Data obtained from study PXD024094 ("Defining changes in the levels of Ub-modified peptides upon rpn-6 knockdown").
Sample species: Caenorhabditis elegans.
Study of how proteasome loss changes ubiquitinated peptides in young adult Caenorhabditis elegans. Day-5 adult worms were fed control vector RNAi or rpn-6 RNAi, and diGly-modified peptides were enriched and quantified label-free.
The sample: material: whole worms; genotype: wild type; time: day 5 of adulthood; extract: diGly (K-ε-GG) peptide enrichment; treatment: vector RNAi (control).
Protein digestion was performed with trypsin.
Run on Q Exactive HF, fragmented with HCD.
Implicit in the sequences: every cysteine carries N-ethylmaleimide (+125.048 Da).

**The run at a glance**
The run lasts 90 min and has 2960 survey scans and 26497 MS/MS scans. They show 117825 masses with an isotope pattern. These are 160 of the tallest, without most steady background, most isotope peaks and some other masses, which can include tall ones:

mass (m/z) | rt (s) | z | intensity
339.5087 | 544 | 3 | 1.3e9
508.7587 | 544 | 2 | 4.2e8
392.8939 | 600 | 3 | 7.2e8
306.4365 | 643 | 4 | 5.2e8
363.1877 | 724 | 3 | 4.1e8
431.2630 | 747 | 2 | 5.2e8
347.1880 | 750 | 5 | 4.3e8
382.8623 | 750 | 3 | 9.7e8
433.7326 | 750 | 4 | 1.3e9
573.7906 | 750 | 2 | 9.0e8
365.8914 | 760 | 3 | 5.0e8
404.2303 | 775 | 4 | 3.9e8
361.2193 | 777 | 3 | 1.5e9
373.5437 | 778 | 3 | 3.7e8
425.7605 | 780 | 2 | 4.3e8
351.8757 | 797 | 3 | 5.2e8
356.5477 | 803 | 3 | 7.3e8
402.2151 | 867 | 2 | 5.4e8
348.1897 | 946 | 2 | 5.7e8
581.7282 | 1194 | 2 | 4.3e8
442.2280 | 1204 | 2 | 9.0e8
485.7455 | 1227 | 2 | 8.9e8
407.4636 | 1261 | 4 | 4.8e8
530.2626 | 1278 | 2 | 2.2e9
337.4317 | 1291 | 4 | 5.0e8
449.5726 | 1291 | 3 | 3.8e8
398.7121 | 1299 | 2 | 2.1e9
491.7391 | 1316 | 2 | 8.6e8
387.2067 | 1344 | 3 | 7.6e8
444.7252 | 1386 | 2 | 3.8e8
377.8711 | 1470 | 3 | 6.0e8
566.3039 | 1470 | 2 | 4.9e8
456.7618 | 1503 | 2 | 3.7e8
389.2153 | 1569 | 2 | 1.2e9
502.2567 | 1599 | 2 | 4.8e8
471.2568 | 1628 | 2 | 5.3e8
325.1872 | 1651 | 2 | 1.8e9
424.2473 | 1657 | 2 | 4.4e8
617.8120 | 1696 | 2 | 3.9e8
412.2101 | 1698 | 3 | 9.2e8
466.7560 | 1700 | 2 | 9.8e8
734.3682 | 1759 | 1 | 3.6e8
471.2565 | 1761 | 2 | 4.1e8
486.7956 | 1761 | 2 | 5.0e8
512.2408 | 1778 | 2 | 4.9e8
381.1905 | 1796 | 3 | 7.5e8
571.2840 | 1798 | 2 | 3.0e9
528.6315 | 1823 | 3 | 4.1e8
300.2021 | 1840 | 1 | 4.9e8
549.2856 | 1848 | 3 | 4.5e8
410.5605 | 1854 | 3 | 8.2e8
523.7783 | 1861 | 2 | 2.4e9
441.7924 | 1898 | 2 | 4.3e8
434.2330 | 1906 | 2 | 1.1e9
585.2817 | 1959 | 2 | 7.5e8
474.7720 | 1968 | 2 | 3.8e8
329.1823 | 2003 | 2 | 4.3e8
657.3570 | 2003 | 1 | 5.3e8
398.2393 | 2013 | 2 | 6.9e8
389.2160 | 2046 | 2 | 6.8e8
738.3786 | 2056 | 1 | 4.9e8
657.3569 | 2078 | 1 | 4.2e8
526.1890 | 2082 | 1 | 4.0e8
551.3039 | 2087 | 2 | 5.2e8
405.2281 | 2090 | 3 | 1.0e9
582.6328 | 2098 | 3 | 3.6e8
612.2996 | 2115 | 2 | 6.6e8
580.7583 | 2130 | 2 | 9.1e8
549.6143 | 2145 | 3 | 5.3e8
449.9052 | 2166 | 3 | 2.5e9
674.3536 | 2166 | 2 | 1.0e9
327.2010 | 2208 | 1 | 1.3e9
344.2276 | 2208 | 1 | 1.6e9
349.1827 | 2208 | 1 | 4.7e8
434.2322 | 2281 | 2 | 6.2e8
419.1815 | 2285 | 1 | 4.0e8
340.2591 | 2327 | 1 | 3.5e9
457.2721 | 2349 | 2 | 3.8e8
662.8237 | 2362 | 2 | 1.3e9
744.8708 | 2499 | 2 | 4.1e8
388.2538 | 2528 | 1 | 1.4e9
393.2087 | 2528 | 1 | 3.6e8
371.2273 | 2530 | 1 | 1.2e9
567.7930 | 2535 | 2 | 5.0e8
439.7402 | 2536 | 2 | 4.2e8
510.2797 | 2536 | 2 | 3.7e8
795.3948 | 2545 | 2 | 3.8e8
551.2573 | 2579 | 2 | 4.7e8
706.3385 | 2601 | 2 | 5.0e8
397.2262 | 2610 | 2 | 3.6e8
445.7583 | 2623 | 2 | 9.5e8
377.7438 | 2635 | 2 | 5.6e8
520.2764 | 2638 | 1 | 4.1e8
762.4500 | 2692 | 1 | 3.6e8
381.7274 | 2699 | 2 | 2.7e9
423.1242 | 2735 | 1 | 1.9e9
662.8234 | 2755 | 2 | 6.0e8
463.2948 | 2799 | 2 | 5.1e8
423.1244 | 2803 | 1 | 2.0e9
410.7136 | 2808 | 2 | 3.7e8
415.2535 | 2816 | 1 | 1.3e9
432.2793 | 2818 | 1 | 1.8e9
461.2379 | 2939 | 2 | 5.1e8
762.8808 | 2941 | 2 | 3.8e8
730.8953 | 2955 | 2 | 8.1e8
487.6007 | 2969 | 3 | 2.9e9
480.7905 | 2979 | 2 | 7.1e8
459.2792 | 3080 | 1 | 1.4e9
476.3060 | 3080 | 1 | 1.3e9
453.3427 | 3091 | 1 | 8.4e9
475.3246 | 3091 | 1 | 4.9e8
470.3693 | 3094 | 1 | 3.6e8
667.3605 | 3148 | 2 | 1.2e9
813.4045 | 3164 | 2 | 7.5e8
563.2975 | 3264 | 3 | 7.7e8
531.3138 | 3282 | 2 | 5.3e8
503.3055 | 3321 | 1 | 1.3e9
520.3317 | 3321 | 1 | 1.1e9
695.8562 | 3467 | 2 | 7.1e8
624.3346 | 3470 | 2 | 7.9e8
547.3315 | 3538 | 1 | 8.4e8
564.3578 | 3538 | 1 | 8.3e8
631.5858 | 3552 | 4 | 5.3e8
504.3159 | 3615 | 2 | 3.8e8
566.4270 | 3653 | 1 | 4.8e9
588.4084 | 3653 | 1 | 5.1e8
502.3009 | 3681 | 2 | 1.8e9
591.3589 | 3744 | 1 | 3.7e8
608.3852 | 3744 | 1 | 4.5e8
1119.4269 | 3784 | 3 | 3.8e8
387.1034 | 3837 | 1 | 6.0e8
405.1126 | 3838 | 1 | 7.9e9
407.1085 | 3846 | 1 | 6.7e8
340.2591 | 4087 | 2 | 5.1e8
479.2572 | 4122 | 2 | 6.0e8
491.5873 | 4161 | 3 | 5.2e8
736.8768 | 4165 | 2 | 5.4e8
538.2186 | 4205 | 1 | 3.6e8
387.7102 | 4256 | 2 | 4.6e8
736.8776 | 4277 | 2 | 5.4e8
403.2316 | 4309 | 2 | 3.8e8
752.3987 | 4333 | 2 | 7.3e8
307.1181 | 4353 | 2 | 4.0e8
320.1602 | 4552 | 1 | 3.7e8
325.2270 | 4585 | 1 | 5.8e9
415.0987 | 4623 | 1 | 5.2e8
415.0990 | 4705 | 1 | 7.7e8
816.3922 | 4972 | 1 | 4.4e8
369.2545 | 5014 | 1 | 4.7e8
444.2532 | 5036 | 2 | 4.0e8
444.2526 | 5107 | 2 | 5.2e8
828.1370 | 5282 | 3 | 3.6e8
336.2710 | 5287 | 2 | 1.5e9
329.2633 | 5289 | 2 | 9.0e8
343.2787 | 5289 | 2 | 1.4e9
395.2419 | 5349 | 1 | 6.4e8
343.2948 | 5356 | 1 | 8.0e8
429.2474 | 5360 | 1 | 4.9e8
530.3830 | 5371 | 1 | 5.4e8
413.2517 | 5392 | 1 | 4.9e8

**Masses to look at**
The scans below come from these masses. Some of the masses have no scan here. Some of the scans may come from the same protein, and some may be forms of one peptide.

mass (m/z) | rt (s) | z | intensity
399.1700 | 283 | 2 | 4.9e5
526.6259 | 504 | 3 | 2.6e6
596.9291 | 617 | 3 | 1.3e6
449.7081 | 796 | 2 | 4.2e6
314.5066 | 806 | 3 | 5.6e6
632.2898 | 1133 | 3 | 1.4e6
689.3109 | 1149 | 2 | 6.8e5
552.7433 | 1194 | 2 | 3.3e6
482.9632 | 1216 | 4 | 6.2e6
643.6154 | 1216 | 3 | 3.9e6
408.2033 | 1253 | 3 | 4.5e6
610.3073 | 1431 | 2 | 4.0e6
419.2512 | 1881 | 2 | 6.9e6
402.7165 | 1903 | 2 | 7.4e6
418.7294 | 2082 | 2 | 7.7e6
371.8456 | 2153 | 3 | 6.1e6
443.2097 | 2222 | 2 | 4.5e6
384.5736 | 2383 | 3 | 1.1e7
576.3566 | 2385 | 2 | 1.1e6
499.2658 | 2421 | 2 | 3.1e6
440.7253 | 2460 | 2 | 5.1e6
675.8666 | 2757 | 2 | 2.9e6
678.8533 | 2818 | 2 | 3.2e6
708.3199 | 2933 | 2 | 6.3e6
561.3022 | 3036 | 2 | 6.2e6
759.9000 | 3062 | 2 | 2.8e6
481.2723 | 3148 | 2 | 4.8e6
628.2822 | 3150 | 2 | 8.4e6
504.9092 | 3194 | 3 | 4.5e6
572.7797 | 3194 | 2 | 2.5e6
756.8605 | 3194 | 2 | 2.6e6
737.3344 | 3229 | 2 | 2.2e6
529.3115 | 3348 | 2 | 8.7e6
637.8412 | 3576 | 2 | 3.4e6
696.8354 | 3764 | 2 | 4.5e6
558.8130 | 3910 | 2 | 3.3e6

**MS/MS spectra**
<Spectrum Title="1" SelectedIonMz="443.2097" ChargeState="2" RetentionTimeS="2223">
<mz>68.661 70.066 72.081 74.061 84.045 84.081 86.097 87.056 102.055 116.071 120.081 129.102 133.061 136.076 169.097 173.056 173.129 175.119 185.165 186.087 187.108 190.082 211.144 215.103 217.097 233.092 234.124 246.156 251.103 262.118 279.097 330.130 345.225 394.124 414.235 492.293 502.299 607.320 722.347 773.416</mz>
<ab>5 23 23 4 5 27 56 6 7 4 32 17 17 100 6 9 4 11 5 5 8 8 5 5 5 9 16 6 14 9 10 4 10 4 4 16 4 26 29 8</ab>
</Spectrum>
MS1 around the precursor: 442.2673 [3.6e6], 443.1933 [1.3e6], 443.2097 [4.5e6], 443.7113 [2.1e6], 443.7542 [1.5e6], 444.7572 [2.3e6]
Annotated peaks: 136.076 (immonium Y), 120.081 (immonium F), 722.347 (y6), 607.320 (y5), 72.081 (immonium V), 492.293 (y4), 251.103 (a2), 175.119 (y1), 279.097 (b2), 345.225 (y3), 246.156 (y2), 394.124 (b3)
Candidates, best first:
1. YDDFVAR (very strong, 99%)
Protein: Aldehyde dehydrogenase domain-containing protein (alh-1, Q20780)

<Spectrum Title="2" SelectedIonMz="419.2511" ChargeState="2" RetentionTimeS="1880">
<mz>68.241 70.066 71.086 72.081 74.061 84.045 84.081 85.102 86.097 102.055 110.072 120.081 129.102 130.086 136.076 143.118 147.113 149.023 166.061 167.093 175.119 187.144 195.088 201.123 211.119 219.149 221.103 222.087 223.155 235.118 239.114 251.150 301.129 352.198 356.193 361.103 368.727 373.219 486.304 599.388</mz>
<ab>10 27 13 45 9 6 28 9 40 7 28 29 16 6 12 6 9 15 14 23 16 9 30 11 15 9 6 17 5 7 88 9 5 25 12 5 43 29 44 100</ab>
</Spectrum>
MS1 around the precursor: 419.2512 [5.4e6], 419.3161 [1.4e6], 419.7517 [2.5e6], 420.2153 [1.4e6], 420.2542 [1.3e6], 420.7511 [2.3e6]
Annotated peaks: 599.388 (y5), 239.114 (b2), 486.304 (y4), 368.727 (y6 2+), 86.097 (immonium L/I), 373.219 (y3), 110.072 (immonium H), 70.066 (immonium P), 352.198 (b3), 175.119 (y1), 211.119 (a2), 356.193 (y3-NH3), 251.150 (int. HL), 74.061 (a1), 221.103 (b2-H2O), 223.155 (int. HL-CO)
Candidates, best first:
1. THLLPTR (very strong, 99%)
Protein: Large ribosomal subunit protein eL27 (rpl-27, P91914)

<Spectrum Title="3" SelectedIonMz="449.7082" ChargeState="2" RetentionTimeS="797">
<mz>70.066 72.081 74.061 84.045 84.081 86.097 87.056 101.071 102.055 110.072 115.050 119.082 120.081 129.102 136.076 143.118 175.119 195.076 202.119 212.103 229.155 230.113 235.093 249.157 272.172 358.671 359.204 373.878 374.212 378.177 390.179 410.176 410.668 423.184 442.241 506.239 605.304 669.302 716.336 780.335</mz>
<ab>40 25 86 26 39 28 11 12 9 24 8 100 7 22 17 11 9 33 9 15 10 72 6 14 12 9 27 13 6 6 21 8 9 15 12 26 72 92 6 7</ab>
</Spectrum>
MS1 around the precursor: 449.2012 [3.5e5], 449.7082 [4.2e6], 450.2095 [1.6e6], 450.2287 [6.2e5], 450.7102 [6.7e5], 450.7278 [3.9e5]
Annotated peaks: 669.302 (y5), 74.061 (a1), 605.304 (y5-CH4SO), 230.113 (b2), 70.066 (immonium P), 359.204 (y3), 506.239 (y4), 84.045 (immonium Q-NH3), 390.179 (y6-H2O 2+), 136.076 (immonium Y), 212.103 (b2-H2O), 101.071 (immonium Q), 272.172 (y2), 442.241 (y4-CH4SO), 202.119 (a2), 175.119 (y1), 780.335 (y6-NH3)
Candidates, best first:
1. TQYM(ox)SPR (very strong, 99%)
Protein: K Homology domain-containing protein (vgln-1, Q17832)

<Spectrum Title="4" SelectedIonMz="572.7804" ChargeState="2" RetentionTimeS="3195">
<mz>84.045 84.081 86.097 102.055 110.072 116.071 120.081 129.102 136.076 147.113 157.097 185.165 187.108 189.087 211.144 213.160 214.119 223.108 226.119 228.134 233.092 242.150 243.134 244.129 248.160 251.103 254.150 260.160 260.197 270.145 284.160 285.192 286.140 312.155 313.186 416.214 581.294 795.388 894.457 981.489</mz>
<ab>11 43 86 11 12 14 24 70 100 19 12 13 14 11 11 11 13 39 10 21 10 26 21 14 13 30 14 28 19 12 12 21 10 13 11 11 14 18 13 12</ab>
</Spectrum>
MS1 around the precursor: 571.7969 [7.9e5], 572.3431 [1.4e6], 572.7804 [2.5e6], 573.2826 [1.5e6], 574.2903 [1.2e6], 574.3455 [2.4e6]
Annotated peaks: 136.076 (immonium Y), 84.081 (immonium K-NH3), 223.108 (a2), 251.103 (b2), 120.081 (immonium F), 795.388 (y7), 581.294 (y5), 894.457 (y8), 248.160 (y2), 981.489 (y9), 102.055 (y1-H2O), 233.092 (b2-H2O), 286.140 (int. DVA)
Candidates, best first:
1. YSVDVAFDKT (very strong, 99%)
Protein: Large ribosomal subunit protein eL27 (rpl-27, P91914)

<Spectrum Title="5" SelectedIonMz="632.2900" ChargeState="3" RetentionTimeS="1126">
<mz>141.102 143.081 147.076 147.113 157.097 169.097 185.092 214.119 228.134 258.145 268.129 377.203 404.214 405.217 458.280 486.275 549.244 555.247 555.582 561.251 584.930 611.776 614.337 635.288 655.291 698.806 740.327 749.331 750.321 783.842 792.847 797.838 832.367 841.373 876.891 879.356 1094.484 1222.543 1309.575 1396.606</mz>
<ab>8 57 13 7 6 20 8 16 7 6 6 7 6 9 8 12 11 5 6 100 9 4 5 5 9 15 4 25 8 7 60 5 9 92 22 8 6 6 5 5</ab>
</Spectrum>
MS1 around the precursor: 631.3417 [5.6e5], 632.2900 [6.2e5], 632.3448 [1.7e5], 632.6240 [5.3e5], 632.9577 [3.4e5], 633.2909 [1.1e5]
Annotated peaks: 561.251 (y16 3+), 841.373 (y16 2+), 792.847 (y15 2+), 143.081 (b2), 749.331 (y14 2+), 876.891 (y17 2+), 169.097 (int. AP), 214.119 (b3), 698.806 (y13 2+), 584.930 (y17 3+), 655.291 (y12 2+), 832.367 (y16-H2O 2+), 141.102 (int. AP-CO), 185.092 (int. PS), 750.321 (y6), 879.356 (y7), 377.203 (y3), 783.842 (y15-H2O 2+), 147.113 (y1), 1094.484 (y9), 258.145 (y2-H2O), 157.097 (int. PS-CO), 1222.543 (y11), 635.288 (y5), 1309.575 (y12), 1396.606 (y13), 611.776 (y11 2+), 740.327 (y14-H2O 2+)
Candidates, best first:
1. AAAPSTSSGASKEDEETEK (very strong, 99%)
Protein: Ribosome-binding protein 1 (tcc-1, Q9GRZ9)

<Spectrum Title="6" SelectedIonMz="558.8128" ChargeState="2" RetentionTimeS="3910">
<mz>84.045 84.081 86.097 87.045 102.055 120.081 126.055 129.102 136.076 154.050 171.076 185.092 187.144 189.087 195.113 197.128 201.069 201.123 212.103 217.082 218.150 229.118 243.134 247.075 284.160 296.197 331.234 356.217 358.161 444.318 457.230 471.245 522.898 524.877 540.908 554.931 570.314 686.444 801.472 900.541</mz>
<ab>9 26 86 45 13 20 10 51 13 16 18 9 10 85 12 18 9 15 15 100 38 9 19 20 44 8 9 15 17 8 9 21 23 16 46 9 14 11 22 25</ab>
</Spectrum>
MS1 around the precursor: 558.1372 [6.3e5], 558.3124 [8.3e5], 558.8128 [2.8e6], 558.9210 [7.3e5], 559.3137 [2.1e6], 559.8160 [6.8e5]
Annotated peaks: 217.082 (b2), 86.097 (immonium L/I), 189.087 (a2), 218.150 (y2), 84.081 (immonium K-NH3), 900.541 (y8), 801.472 (y7), 471.245 (int. DLEL), 243.134 (int. LE), 358.161 (int. DLE), 201.123 (y2-NH3), 356.217 (int. LEL), 102.055 (immonium E), 686.444 (y6), 457.230 (int. EVDL), 84.045 (immonium E-H2O), 331.234 (y3), 229.118 (int. EV), 444.318 (y4)
Candidates, best first:
1. SEVDLELIKA (very strong, 99%)
Protein: Annexin (nex-1, G5EEA8)

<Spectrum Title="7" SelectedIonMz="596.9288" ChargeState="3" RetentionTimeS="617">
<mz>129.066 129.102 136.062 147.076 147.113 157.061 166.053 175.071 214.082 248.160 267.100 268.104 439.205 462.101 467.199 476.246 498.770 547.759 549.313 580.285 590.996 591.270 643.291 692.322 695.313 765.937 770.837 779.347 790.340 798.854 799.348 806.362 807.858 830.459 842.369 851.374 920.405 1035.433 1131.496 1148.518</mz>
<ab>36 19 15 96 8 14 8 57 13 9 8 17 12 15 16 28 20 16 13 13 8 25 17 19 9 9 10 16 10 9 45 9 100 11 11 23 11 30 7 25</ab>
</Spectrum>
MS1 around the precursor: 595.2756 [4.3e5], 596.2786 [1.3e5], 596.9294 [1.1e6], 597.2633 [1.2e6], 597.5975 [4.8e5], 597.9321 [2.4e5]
Annotated peaks: 807.858 (y15 2+), 147.076 (a2), 175.071 (b2), 799.348 (y15-NH3 2+), 1035.433 (y9), 476.246 (y4), 591.270 (y5), 1148.518 (y10), 851.374 (y16 2+), 129.102 (y1-H2O), 692.322 (y6), 643.291 (y11 2+), 779.347 (y14 2+), 157.061 (b2-H2O), 214.082 (b3-H2O), 920.405 (y8), 842.369 (y16-H2O 2+), 770.837 (y14-NH3 2+), 248.160 (y2), 798.854 (y15-H2O 2+), 806.362 (y7), 147.113 (y1), 1131.496 (y10-NH3)
Candidates, best first:
1. SSGGNTHIDNNTDNNTK (very strong, 99%)
Protein: Twitchin (unc-22, Q23551)

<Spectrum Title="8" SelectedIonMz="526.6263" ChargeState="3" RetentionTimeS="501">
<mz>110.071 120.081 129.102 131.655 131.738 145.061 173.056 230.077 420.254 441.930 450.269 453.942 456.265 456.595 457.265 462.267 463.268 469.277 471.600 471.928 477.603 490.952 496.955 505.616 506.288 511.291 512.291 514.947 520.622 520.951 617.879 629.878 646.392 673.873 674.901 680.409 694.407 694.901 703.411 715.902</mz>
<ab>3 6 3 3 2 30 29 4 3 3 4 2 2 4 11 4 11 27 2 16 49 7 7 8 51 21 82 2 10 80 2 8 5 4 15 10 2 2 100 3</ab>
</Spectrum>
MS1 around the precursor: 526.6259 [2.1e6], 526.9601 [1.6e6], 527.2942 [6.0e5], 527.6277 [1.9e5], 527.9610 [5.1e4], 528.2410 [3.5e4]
Annotated peaks: no ion series assigned
Candidates, best first: no peptide assigned

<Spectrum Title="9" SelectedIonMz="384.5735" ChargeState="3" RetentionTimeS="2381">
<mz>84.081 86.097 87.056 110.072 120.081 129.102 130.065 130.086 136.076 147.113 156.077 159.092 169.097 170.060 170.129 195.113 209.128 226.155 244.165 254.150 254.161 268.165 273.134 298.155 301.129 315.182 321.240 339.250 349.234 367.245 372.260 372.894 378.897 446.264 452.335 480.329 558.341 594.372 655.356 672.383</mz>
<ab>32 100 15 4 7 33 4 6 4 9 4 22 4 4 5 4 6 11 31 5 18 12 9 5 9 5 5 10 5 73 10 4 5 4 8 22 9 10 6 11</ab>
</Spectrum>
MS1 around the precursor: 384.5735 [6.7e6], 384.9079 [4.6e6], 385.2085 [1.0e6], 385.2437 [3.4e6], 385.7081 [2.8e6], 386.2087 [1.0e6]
Annotated peaks: 86.097 (immonium L/I), 367.245 (b3), 129.102 (y1-H2O), 84.081 (immonium K-NH3), 244.165 (y2), 159.092 (immonium W), 480.329 (b4), 254.161 (b2), 87.056 (immonium N), 226.155 (y2-H2O), 672.383 (y5), 594.372 (b5), 372.260 (y3), 339.250 (a3), 147.113 (y1), 273.134 (int. NW-CO), 558.341 (y4), 301.129 (int. NW), 452.335 (a4), 655.356 (y5-NH3), 130.086 (y1-NH3), 349.234 (b3-H2O), 315.182 (int. WK), 378.897 (precursor-NH3 3+), 446.264 (b7-NH3 2+)
Candidates, best first:
1. RPILNWKPK (very strong, 99%)
Protein: Twitchin (unc-22, Q23551)

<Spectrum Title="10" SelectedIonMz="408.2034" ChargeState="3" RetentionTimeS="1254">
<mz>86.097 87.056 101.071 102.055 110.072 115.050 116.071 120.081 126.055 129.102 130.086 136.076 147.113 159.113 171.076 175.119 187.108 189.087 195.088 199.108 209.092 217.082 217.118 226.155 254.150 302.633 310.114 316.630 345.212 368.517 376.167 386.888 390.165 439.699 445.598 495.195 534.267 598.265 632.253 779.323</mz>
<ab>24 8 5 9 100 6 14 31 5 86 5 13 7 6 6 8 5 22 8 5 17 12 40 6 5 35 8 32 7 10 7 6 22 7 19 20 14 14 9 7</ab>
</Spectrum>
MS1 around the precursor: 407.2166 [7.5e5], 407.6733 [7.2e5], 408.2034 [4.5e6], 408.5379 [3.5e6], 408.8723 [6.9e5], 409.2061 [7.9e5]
Annotated peaks: 110.072 (immonium H), 217.118 (y2), 316.630 (b6 2+), 120.081 (immonium F), 390.165 (b7 2+), 495.195 (b5), 534.267 (y10-H2O 2+), 102.055 (y1-H2O), 632.253 (b6), 195.088 (b2), 310.114 (b3), 439.699 (b8 2+), 779.323 (b7), 345.212 (y3), 226.155 (int. KP), 101.071 (immonium Q), 199.108 (y2-H2O)
Candidates, best first:
1. HGDQGHFVKPT (very strong, 99%)
Protein: Aldehyde dehydrogenase domain-containing protein (alh-1, Q20780)

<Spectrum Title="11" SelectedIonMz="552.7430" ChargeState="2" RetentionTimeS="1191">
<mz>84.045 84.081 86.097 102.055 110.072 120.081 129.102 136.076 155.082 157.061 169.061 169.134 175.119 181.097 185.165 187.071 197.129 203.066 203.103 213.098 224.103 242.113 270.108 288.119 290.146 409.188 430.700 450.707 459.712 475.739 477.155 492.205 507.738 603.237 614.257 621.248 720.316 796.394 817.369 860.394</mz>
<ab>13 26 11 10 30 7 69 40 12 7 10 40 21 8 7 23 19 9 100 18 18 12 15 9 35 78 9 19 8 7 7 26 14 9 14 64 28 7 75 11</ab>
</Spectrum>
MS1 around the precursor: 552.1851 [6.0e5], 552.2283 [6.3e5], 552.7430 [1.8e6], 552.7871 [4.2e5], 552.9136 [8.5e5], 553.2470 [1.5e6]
Annotated peaks: 409.188 (y7 2+), 817.369 (y7), 621.248 (y5), 169.134 (int. PV-CO), 290.146 (y2), 720.316 (y6), 492.205 (y4), 187.071 (b2), 175.119 (y1), 197.129 (int. PV), 450.707 (y8-H2O 2+), 270.108 (b3-H2O), 84.045 (immonium E-H2O), 102.055 (a1), 169.061 (b2-H2O), 603.237 (y5-H2O), 203.066 (int. SD), 288.119 (b3), 459.712 (y8 2+)
Candidates, best first:
1. EGTPVESDDR (very strong, 99%)
Protein: Twitchin (unc-22, Q23551)

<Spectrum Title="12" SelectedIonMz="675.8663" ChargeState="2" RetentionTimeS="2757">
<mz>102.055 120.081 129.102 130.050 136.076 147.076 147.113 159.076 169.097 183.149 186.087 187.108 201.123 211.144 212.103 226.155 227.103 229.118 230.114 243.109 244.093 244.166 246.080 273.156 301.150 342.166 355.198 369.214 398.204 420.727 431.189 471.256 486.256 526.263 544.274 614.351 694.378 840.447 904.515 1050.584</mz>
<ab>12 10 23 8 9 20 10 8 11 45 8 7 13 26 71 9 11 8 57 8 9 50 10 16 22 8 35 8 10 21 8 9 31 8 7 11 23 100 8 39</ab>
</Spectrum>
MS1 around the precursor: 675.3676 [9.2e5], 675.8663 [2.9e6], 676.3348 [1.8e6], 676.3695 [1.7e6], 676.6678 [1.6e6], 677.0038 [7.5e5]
Annotated peaks: 840.447 (y7), 212.103 (b3-H2O), 230.114 (b3), 183.149 (int. PI-CO), 1050.584 (y9), 355.198 (int. PEK), 486.256 (y4), 211.144 (int. PI), 694.378 (int. PEKPEI), 301.150 (b4), 420.727 (y7 2+), 147.076 (y1), 273.156 (a4), 102.055 (immonium E), 227.103 (int. PE), 614.351 (y5), 169.097 (int. AP), 398.204 (b5), 226.155 (int. KP), 159.076 (b2), 130.050 (y1-NH3)
Candidates, best first:
1. ASAAPIPEKPEIQ (very strong, 99%)
Protein: Ribosome-binding protein 1 (tcc-1, Q9GRZ9)

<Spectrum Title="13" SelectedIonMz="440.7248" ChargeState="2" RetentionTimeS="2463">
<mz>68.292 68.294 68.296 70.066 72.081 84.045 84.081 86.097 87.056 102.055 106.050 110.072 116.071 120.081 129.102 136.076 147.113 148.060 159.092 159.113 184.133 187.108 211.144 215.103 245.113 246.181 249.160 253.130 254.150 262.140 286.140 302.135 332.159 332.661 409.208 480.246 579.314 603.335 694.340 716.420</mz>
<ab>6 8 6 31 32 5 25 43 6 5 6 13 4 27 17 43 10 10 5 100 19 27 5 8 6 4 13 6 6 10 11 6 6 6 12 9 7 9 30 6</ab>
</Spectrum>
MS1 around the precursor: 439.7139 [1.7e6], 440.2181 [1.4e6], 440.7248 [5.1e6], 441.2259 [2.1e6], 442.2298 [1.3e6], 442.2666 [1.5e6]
Annotated peaks: 159.113 (a2), 72.081 (immonium V), 694.340 (y6), 187.108 (b2), 120.081 (immonium F), 84.081 (immonium K-NH3), 129.102 (y1-H2O), 409.208 (y3), 286.140 (int. DVA), 147.113 (y1), 262.140 (y2), 480.246 (y4), 215.103 (int. VD), 579.314 (y5), 245.113 (y2-NH3), 302.135 (b3)
Candidates, best first:
1. SVDVAFDK (very strong, 99%)
Protein: Large ribosomal subunit protein eL27 (rpl-27, P91914)

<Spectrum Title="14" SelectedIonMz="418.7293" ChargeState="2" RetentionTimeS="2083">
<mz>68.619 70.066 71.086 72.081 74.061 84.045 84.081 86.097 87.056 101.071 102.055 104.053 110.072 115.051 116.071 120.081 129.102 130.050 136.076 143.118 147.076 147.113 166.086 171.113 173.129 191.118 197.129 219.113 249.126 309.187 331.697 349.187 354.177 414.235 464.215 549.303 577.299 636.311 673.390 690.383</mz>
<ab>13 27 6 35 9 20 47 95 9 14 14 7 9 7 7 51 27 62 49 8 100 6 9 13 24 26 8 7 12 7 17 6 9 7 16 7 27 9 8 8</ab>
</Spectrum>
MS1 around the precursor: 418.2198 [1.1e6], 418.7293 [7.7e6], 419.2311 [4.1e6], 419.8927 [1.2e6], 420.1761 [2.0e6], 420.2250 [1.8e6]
Annotated peaks: 147.076 (y1), 86.097 (immonium L/I), 130.050 (y1-NH3), 136.076 (immonium Y), 84.081 (immonium K-NH3), 577.299 (b5), 84.045 (immonium Q-NH3), 464.215 (b4), 101.071 (immonium Q), 690.383 (b6), 673.390 (y6), 549.303 (a5), 414.235 (int. GKDI), 349.187 (b3)
Candidates, best first:
1. YGKDIIQ (strong, 95%)
Protein: Annexin (nex-1, G5EEA8)

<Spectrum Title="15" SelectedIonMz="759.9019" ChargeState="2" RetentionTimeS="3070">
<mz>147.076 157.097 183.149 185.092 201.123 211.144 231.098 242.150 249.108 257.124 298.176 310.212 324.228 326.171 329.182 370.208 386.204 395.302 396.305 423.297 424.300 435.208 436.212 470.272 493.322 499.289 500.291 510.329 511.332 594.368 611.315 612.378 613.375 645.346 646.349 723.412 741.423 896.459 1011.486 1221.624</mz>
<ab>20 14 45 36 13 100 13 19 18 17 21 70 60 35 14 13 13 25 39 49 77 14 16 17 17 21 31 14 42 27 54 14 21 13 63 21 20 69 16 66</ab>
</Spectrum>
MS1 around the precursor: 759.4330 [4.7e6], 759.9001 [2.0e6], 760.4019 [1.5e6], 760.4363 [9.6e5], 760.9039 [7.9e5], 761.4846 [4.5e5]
Annotated peaks: 896.459 (y9), 1221.624 (y12), 324.228 (int. IPL), 611.315 (y12 2+), 185.092 (b2), 326.171 (int. PLD), 298.176 (b3), 470.272 (y4), 1011.486 (y10), 157.097 (a2)
Candidates, best first:
1. SPIPLDPNSGAPPTR (strong, 90%)
Protein: C-type lectin domain-containing protein (clec-65, O45443)

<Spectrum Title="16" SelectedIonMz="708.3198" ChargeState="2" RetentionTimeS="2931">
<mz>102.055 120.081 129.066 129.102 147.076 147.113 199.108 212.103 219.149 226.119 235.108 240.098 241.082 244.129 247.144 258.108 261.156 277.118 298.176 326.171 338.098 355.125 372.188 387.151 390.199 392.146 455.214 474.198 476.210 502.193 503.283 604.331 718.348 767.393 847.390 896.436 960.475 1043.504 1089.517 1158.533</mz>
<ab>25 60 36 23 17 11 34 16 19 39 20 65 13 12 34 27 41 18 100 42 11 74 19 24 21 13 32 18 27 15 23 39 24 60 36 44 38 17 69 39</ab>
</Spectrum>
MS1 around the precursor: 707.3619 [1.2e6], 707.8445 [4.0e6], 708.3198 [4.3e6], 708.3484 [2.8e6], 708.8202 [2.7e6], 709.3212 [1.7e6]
Annotated peaks: no ion series assigned
Candidates, best first: not identified

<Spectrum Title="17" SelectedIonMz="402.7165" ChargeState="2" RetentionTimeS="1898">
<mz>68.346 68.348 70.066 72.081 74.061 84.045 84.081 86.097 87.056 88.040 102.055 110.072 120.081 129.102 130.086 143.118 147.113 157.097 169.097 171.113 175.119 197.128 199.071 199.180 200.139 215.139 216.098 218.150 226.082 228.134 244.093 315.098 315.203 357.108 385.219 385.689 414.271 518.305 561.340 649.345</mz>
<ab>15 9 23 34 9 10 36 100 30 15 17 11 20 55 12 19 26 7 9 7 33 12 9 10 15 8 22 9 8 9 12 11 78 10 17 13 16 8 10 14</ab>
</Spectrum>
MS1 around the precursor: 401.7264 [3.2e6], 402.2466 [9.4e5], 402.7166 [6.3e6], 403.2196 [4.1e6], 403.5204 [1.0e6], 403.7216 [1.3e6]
Annotated peaks: 315.203 (y3), 129.102 (y1-H2O), 84.081 (immonium K-NH3), 72.081 (immonium V), 87.056 (a1), 147.113 (y1), 70.066 (immonium P), 216.098 (a2), 120.081 (immonium F), 102.055 (immonium E), 414.271 (y4), 200.139 (y2-H2O), 244.093 (b2), 130.086 (y1-NH3), 561.340 (y5), 84.045 (immonium E-H2O), 218.150 (y2), 226.082 (b2-H2O)
Candidates, best first:
1. NEFVPAK (very strong, 99%)
Protein: Aldehyde dehydrogenase domain-containing protein (alh-1, Q20780)

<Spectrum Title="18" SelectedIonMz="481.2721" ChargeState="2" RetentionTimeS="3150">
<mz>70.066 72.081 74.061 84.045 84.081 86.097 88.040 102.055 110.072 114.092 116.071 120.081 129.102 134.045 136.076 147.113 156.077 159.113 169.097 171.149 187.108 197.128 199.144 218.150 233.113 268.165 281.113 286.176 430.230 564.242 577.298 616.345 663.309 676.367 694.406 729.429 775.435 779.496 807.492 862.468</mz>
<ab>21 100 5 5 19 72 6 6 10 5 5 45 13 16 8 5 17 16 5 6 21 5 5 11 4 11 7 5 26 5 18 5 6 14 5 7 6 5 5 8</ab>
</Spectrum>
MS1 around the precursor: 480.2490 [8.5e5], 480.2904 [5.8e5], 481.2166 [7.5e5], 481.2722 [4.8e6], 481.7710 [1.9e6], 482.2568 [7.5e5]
Annotated peaks: 72.081 (immonium V), 120.081 (immonium F), 430.230 (y4), 187.108 (b2), 70.066 (immonium P), 84.081 (immonium K-NH3), 577.298 (y5), 159.113 (a2), 676.367 (y6), 129.102 (y1-H2O), 268.165 (b3-H2O), 218.150 (y2), 862.468 (y8), 775.435 (y7), 171.149 (int. VV-CO), 88.040 (immonium D), 286.176 (b3), 169.097 (b2-H2O), 147.113 (y1), 199.144 (int. VV)
Candidates, best first:
1. VSVVFPDAK (very strong, 99%)
Protein: K Homology domain-containing protein (vgln-1, Q17832)

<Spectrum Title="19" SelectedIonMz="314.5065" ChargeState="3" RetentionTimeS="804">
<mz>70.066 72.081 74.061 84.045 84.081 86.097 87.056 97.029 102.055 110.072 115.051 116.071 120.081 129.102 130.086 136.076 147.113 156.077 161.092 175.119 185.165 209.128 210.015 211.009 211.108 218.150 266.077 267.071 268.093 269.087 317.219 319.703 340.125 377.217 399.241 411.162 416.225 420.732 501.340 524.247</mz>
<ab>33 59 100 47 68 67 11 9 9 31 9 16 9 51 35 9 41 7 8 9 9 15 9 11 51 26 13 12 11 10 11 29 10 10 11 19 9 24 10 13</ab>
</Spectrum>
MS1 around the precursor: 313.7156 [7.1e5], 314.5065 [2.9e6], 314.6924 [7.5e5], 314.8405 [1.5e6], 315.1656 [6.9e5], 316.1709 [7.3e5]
Annotated peaks: 74.061 (y1 2+), 84.081 (immonium K-NH3), 86.097 (immonium L/I), 72.081 (immonium V), 129.102 (y1-H2O), 147.113 (y1), 130.086 (y1-NH3), 110.072 (immonium H), 319.703 (y6 2+), 218.150 (y2), 420.732 (y8 2+), 411.162 (int. SDHA), 317.219 (y3), 501.340 (y5), 340.125 (int. SDH), 377.217 (y7 2+), 161.092 (a2)
Candidates, best first:
1. TSDHAIVAK (very strong, 99%)
Protein: Twitchin (unc-22, Q23551)

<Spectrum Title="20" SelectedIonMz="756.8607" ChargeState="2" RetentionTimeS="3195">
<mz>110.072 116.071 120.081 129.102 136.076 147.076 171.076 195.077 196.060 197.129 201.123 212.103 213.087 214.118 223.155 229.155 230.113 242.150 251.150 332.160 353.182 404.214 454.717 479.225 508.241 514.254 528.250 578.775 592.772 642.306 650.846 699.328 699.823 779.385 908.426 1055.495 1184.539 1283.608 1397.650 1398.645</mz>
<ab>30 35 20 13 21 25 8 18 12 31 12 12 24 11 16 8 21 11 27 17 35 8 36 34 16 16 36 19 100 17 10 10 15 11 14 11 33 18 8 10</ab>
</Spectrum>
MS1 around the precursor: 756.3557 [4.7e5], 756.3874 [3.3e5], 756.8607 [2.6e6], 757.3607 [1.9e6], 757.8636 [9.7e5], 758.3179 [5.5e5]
Annotated peaks: 592.772 (b9 2+), 528.250 (b8 2+), 454.717 (b7 2+), 116.071 (y1), 1184.539 (b9), 110.072 (immonium H), 251.150 (b2), 213.087 (y2-NH3), 230.113 (y2), 136.076 (immonium Y), 120.081 (immonium F), 1283.608 (b10), 642.306 (b10 2+), 223.155 (a2), 908.426 (b7), 212.103 (y2-H2O), 214.118 (int. VN), 779.385 (b6), 1055.495 (b8), 699.328 (b11 2+), 1398.645 (b11 13C), 1397.650 (b11)
Candidates, best first:
1. HLIYHDEFEVNP (very strong, 99%)
Protein: DUF4440 domain-containing protein (CELE_Y105C5B.5, Q9U315)

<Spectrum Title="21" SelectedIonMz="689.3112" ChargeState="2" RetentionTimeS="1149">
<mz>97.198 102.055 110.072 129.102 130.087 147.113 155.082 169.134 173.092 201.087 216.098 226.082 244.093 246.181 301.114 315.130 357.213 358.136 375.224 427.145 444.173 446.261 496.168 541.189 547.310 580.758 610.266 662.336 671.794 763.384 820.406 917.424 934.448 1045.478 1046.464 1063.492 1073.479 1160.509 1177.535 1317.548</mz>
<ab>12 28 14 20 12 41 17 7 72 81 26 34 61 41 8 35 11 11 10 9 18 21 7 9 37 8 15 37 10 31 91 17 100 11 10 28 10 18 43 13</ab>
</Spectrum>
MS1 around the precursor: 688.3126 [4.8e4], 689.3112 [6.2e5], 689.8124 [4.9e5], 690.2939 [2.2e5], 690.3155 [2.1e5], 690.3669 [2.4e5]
Annotated peaks: 934.448 (y9), 820.406 (y8), 201.087 (b2), 173.092 (a2), 244.093 (int. EN), 1177.535 (y11), 246.181 (y2), 147.113 (y1), 547.310 (y5), 662.336 (y6), 315.130 (b3), 226.082 (int. EN-H2O), 763.384 (y7), 1063.492 (y10), 102.055 (immonium E), 216.098 (int. EN-CO), 446.261 (y4), 129.102 (y1-H2O), 444.173 (b4), 1160.509 (y11-NH3), 917.424 (y9-NH3), 130.087 (y1-NH3), 358.136 (int. NEN), 1045.478 (y10-H2O), 357.213 (y3-H2O), 375.224 (y3), 1046.464 (y10-NH3), 427.145 (b4-NH3), 541.189 (b5-NH3), 580.758 (y11-NH3 2+), 301.114 (int. ENG)
Candidates, best first:
1. AENENGTDTAEVK (very strong, 99%)
Protein: Twitchin (unc-22, Q23551)

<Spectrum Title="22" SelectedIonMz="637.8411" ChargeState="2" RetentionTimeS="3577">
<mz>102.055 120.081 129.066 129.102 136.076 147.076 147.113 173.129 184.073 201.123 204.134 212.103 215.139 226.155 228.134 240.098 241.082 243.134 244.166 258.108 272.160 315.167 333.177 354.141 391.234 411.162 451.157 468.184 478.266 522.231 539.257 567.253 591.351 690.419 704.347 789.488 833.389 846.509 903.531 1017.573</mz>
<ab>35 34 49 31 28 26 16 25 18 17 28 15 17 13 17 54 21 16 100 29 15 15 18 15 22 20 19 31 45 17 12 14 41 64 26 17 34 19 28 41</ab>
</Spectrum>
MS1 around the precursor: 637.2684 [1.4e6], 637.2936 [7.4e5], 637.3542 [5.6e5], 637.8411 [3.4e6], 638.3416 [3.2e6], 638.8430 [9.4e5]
Annotated peaks: 244.166 (y2), 690.419 (y6), 240.098 (b2-H2O), 478.266 (y4), 1017.573 (y10), 591.351 (y5), 102.055 (a1), 120.081 (immonium F), 129.102 (y1-H2O), 468.184 (b5-H2O), 258.108 (b2), 903.531 (y9), 173.129 (int. IS-CO), 391.234 (y3), 241.082 (b2-NH3), 411.162 (b4-H2O), 846.509 (y8), 201.123 (int. IS), 789.488 (y7), 147.113 (y1), 354.141 (b3-H2O), 567.253 (b6-H2O), 226.155 (y2-H2O)
Candidates, best first:
1. EQNGGVVISFPK (very strong, 99%)
Protein: K Homology domain-containing protein (vgln-1, Q17832)

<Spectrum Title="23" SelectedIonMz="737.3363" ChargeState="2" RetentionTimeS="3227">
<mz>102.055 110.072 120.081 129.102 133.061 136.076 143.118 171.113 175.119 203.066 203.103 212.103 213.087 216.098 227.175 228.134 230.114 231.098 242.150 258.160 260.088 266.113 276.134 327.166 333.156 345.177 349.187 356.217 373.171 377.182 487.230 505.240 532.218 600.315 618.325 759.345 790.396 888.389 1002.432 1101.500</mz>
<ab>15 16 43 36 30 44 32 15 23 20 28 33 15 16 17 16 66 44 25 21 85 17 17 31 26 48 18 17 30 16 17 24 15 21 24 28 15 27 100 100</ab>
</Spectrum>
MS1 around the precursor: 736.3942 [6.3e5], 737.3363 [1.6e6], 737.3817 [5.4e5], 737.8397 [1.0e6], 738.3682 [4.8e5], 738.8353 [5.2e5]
Annotated peaks: 1002.432 (y7), 1101.500 (y8), 260.088 (b3), 345.177 (a4), 373.171 (b4), 759.345 (y5), 888.389 (y6), 175.119 (y1), 203.066 (b2), 532.218 (y3), 102.055 (immonium E)
Candidates, best first:
1. SDGIVNENLCER (very strong, 99%)
Protein: Ribonucleoside-diphosphate reductase small chain (rnr-2, P42170)

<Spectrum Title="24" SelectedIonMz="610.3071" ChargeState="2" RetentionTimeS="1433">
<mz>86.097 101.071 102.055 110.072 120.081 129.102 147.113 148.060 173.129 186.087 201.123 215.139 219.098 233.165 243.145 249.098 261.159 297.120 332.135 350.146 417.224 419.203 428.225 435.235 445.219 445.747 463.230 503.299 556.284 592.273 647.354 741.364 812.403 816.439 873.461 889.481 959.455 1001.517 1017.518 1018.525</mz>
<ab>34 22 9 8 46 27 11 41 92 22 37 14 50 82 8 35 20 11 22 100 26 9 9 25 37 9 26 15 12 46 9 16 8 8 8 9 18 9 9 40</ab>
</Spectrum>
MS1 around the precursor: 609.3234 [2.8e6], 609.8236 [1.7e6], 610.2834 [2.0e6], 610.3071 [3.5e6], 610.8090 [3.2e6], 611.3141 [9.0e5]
Annotated peaks: 233.165 (a2), 219.098 (y2), 120.081 (immonium F), 148.060 (y1), 86.097 (immonium L/I), 101.071 (immonium Q), 261.159 (b2), 959.455 (y8), 503.299 (b3), 556.284 (int. K(gg)GQQ), 102.055 (immonium E), 428.225 (b7-H2O 2+), 1001.517 (b8), 816.439 (b6), 873.461 (b7)
Candidates, best first:
1. FIK(gg)GQQGQAE (very strong, 99%)
Protein: SXP/RAL-2 family protein Ani s 5-like cation-binding domain-containing protein (srlf-1, Q17698)

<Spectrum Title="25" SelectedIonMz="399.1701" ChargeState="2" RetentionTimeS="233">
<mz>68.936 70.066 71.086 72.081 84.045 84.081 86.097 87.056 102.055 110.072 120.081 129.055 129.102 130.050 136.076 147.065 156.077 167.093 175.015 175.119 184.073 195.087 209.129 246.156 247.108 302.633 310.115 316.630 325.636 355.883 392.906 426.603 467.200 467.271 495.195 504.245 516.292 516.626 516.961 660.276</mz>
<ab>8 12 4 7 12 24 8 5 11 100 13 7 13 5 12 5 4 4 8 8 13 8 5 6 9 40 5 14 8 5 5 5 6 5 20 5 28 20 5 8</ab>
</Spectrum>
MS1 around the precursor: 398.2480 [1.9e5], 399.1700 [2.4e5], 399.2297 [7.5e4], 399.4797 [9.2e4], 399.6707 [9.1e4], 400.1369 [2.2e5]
Compared with scan 10, this peptide measures about 425.26 Da lighter. Recurring here: scan 10's b2, b3, b5 and b6 2+.
Annotated peaks: 110.072 (immonium H), 495.195 (b5), 316.630 (b6 2+), 120.081 (immonium F), 84.045 (immonium Q-NH3), 195.087 (b2), 660.276 (y6), 467.200 (a5), 310.115 (b3), 167.093 (a2)
Candidates, best first:
1. HGDQGHF (moderate, 70%)
Protein: Aldehyde dehydrogenase domain-containing protein (alh-1, Q20780), if the peptide is right

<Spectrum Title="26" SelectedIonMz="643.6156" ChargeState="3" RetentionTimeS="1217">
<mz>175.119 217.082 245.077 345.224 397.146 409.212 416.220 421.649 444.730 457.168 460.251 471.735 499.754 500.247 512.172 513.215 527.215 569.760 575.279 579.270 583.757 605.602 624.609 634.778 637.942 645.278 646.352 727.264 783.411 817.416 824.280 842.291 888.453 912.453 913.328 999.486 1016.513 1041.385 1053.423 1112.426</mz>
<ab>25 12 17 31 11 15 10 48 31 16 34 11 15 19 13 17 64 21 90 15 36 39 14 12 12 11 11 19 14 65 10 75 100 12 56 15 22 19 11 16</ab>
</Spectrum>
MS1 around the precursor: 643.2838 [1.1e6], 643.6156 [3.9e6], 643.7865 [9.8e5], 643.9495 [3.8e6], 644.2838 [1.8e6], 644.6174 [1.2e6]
Annotated peaks: 888.453 (y7), 575.279 (y5), 842.291 (b8), 817.416 (y6), 913.328 (b9), 421.649 (b8 2+), 460.251 (y4), 444.730 (y7 2+), 345.224 (y3), 175.119 (y1), 1016.513 (y8), 727.264 (b7), 500.247 (y8-NH3 2+), 1041.385 (b10), 1112.426 (b11), 457.168 (b9 2+), 499.754 (y8-H2O 2+), 409.212 (y6 2+), 999.486 (y8-NH3), 512.172 (b5), 217.082 (int. DT), 637.942 (precursor-NH3 3+), 397.146 (b4), 824.280 (b8-H2O)
Candidates, best first:
1. DGSHDTNDAQAK(gg)DDAVR (very strong, 99%)
Protein: Annexin (nex-1, G5EEA8)

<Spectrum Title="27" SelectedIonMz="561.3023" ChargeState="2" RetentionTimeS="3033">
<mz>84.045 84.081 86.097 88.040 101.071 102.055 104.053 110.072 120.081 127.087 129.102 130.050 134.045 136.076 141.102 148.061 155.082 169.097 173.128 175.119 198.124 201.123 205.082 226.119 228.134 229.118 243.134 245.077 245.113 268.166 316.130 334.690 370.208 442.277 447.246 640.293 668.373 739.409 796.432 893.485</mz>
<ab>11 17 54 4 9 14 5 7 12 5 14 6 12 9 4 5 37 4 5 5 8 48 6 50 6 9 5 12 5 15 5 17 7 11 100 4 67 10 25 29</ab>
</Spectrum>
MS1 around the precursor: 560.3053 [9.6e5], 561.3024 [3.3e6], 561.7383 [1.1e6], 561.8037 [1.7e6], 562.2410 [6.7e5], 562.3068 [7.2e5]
Annotated peaks: 447.246 (y9 2+), 668.373 (y6), 86.097 (immonium L/I), 226.119 (int. PGA), 201.123 (a2), 155.082 (int. PG), 893.485 (y9), 796.432 (y8), 334.690 (y6 2+), 268.166 (int. IPG), 102.055 (immonium E), 442.277 (y4), 84.045 (immonium E-H2O), 739.409 (y7), 229.118 (b2), 370.208 (y7 2+), 127.087 (int. PG-CO), 175.119 (y1), 169.097 (int. AP), 141.102 (int. AP-CO), 88.040 (a1)
Candidates, best first:
1. DIPGAPEGPLR (very strong, 99%)
Protein: Twitchin (unc-22, Q23551)

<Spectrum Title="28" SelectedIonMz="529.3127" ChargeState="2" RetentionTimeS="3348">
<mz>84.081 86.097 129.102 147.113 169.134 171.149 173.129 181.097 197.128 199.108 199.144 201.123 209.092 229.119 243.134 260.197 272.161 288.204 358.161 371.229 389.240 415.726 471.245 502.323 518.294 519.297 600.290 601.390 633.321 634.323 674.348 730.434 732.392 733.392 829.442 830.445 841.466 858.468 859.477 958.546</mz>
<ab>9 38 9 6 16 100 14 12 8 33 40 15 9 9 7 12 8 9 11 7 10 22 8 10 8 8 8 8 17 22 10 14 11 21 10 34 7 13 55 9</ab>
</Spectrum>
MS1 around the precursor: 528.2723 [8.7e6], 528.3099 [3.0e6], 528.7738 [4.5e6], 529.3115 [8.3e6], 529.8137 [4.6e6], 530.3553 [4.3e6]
Annotated peaks: 171.149 (a2), 859.477 (y7), 199.144 (b2), 86.097 (immonium L/I), 201.123 (int. VE-CO), 730.434 (y6), 260.197 (y2), 358.161 (int. VEE), 502.323 (y4), 389.240 (y3), 129.102 (y1-H2O), 84.081 (immonium K-NH3), 229.119 (int. VE), 958.546 (y8), 471.245 (int. EEVI), 601.390 (y5), 243.134 (int. IE), 371.229 (y3-H2O), 841.466 (y7-H2O), 147.113 (y1)
Candidates, best first:
1. VVEEVIELK (very strong, 99%)
Protein: Ribosome-binding protein 1 (tcc-1, Q9GRZ9)

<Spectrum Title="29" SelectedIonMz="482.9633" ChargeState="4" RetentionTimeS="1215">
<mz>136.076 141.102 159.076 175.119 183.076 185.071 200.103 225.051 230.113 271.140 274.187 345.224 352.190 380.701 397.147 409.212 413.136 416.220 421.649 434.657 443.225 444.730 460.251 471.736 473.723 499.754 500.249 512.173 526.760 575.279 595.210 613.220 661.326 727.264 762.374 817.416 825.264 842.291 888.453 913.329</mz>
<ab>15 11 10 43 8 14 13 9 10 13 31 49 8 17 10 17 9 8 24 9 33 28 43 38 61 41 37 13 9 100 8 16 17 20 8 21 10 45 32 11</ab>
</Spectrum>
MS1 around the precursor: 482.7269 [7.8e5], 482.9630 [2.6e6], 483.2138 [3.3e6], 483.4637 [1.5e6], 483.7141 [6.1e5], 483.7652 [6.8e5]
Same neutral mass as scan 26, in a different charge state and at about the same time. Shared peaks include scan 26's y1, y3, y4, y5, y6, y6 2+, y7 and y7 2+.
Annotated peaks: 575.279 (y5), 345.224 (y3), 842.291 (b8), 460.251 (y4), 175.119 (y1), 499.754 (y8-H2O 2+), 500.249 (y8-NH3 2+), 443.225 (y4-NH3), 888.453 (y7), 274.187 (y2), 444.730 (y7 2+), 421.649 (b8 2+), 817.416 (y6), 727.264 (b7), 409.212 (y6 2+), 613.220 (b6), 512.173 (b5), 200.103 (int. AQ), 271.140 (int. AQA), 913.329 (b9), 825.264 (b8-NH3), 397.147 (b4), 413.136 (b8-NH3 2+), 595.210 (b6-H2O)
Candidates, best first:
1. DGSHDTNDAQAK(gg)DDAVR (very strong, 99%)
Protein: Annexin (nex-1, G5EEA8)

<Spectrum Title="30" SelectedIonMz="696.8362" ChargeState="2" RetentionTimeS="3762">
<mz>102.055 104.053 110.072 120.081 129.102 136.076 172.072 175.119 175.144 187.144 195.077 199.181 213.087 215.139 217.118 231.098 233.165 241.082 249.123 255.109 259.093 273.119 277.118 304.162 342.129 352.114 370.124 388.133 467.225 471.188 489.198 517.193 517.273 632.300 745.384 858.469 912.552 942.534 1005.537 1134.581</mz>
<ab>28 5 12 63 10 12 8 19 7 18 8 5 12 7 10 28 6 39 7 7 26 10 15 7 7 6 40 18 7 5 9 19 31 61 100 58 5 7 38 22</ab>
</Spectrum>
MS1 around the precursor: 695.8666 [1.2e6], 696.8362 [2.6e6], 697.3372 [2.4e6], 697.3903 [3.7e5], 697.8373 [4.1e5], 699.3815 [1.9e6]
Annotated peaks: 745.384 (y6), 120.081 (immonium F), 632.300 (y5), 858.469 (y7), 370.124 (b3-H2O), 241.082 (b2-H2O), 1005.537 (y8), 517.273 (y4), 102.055 (a1), 231.098 (a2), 259.093 (b2), 1134.581 (y9), 517.193 (b4-H2O), 175.119 (y1), 388.133 (b3), 277.118 (int. EF), 304.162 (y2), 249.123 (int. EF-CO)
Candidates, best first:
1. EEEFLLDNVER (very strong, 99%)
Protein: K Homology domain-containing protein (vgln-1, Q17832)

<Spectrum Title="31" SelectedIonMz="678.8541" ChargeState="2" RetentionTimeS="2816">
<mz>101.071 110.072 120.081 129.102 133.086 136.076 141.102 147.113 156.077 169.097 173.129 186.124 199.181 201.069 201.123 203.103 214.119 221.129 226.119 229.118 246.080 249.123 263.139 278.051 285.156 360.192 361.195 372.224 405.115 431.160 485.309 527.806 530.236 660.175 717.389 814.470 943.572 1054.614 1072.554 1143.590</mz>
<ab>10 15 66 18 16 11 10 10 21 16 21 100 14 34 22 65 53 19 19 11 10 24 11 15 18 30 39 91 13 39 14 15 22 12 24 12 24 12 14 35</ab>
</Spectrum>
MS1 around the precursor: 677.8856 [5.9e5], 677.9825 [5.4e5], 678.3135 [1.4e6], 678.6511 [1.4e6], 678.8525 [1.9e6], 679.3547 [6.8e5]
Annotated peaks: 186.124 (a2), 372.224 (y3), 214.119 (b2), 1143.590 (y10), 129.102 (y1-H2O), 285.156 (b3), 485.309 (y4), 1072.554 (y9), 814.470 (y7), 147.113 (y1), 101.071 (immonium Q)
Candidates, best first:
1. NVAEESIEIPQK (very strong, 99%)
Protein: K Homology domain-containing protein (vgln-1, Q17832)

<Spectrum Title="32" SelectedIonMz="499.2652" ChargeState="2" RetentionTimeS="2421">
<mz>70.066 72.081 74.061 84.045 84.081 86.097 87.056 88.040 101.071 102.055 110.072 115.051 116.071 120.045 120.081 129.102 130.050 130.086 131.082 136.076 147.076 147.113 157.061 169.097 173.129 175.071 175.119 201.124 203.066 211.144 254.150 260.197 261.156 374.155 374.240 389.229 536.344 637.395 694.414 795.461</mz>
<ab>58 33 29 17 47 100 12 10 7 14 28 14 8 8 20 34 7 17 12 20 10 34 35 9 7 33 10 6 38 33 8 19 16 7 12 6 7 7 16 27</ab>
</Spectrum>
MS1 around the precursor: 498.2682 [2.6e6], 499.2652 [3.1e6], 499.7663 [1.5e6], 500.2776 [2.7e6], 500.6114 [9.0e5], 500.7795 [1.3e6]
Annotated peaks: 86.097 (immonium L/I), 84.081 (immonium K-NH3), 203.066 (b2), 147.113 (y1), 129.102 (y1-H2O), 175.071 (a2), 74.061 (immonium T), 795.461 (y7), 136.076 (immonium Y), 260.197 (y2), 130.086 (y1-NH3), 694.414 (y6), 88.040 (immonium D), 637.395 (y5), 536.344 (y4), 389.229 (y7-H2O 2+)
Candidates, best first:
1. SDTGTYIIK (strong, 95%)
Protein: Twitchin (unc-22, Q23551)

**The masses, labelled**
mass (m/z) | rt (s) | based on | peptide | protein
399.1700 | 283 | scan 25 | HGDQGHF (uncertain) | alh-1, if the peptide is right
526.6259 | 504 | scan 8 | unknown | -
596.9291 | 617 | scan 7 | SSGGNTHIDNNTDNNTK | unc-22
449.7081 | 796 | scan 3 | TQYM(ox)SPR | vgln-1
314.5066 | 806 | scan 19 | TSDHAIVAK | unc-22
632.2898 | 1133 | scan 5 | AAAPSTSSGASKEDEETEK | tcc-1
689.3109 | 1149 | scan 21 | AENENGTDTAEVK | unc-22
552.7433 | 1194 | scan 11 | EGTPVESDDR | unc-22
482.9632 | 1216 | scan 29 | DGSHDTNDAQAK(gg)DDAVR | nex-1
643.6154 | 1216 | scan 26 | DGSHDTNDAQAK(gg)DDAVR | nex-1
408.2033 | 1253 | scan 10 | HGDQGHFVKPT | alh-1
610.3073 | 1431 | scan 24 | FIK(gg)GQQGQAE | srlf-1
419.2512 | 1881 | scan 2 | THLLPTR | rpl-27
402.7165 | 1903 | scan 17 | NEFVPAK | alh-1
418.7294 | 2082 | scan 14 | YGKDIIQ | nex-1
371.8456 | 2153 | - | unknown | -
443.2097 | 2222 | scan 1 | YDDFVAR | alh-1
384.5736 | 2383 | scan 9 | RPILNWKPK | unc-22
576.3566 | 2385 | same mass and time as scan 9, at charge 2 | RPILNWKPK | unc-22
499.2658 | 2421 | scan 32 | SDTGTYIIK | unc-22
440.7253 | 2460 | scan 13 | SVDVAFDK | rpl-27
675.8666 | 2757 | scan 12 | ASAAPIPEKPEIQ | tcc-1
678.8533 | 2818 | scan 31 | NVAEESIEIPQK | vgln-1
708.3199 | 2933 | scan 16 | unknown | -
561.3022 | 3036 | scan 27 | DIPGAPEGPLR | unc-22
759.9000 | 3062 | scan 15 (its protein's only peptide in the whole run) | SPIPLDPNSGAPPTR | clec-65 (rests on one peptide)
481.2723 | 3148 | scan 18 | VSVVFPDAK | vgln-1
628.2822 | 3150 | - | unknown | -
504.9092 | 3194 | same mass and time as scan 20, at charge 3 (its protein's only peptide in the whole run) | HLIYHDEFEVNP | DUF4440 domain-containing protein (Q9U315) (rests on one peptide)
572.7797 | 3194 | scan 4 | YSVDVAFDKT | rpl-27
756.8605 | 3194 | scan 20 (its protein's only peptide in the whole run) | HLIYHDEFEVNP | DUF4440 domain-containing protein (Q9U315) (rests on one peptide)
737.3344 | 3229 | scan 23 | SDGIVNENLCER | rnr-2
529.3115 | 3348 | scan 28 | VVEEVIELK | tcc-1
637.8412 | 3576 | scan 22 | EQNGGVVISFPK | vgln-1
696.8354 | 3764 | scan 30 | EEEFLLDNVER | vgln-1
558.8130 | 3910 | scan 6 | SEVDLELIKA | nex-1

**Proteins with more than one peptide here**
- Scans 1, 10 and 17: 3 peptides of Aldehyde dehydrogenase domain-containing protein (alh-1, Q20780). These scans cover residues 36-42, 325-331 and 384-394 of its 510 residues. Scan 25 may belong here too.
- Scans 2, 4 and 13: 3 peptides of Large ribosomal subunit protein eL27 (rpl-27, P91914). These scans cover residues 78-94 of its 136 residues.
- Scans 3, 18, 22, 30 and 31: 5 peptides of K Homology domain-containing protein (vgln-1, Q17832). These scans cover residues 523-531, 635-646, 811-822 and 1145-1162 of its 1220 residues.
- Scans 5, 12 and 28: 3 peptides of Ribosome-binding protein 1 (tcc-1, Q9GRZ9). These scans cover residues 104-116, 486-494 and 502-520 of its 676 residues.
- Scans 6, 14, 26 and 29: 3 peptides of Annexin (nex-1, G5EEA8). These scans cover residues 58-64, 159-175 and 275-284 of its 322 residues.
- Scans 7, 9, 11, 19, 21, 27 and 32: 7 peptides of Twitchin (unc-22, Q23551). These scans cover residues 1495-1503, 3306-3315, 3335-3356, 3605-3621, 3656-3666 and 3743-3751 of its 7158 residues.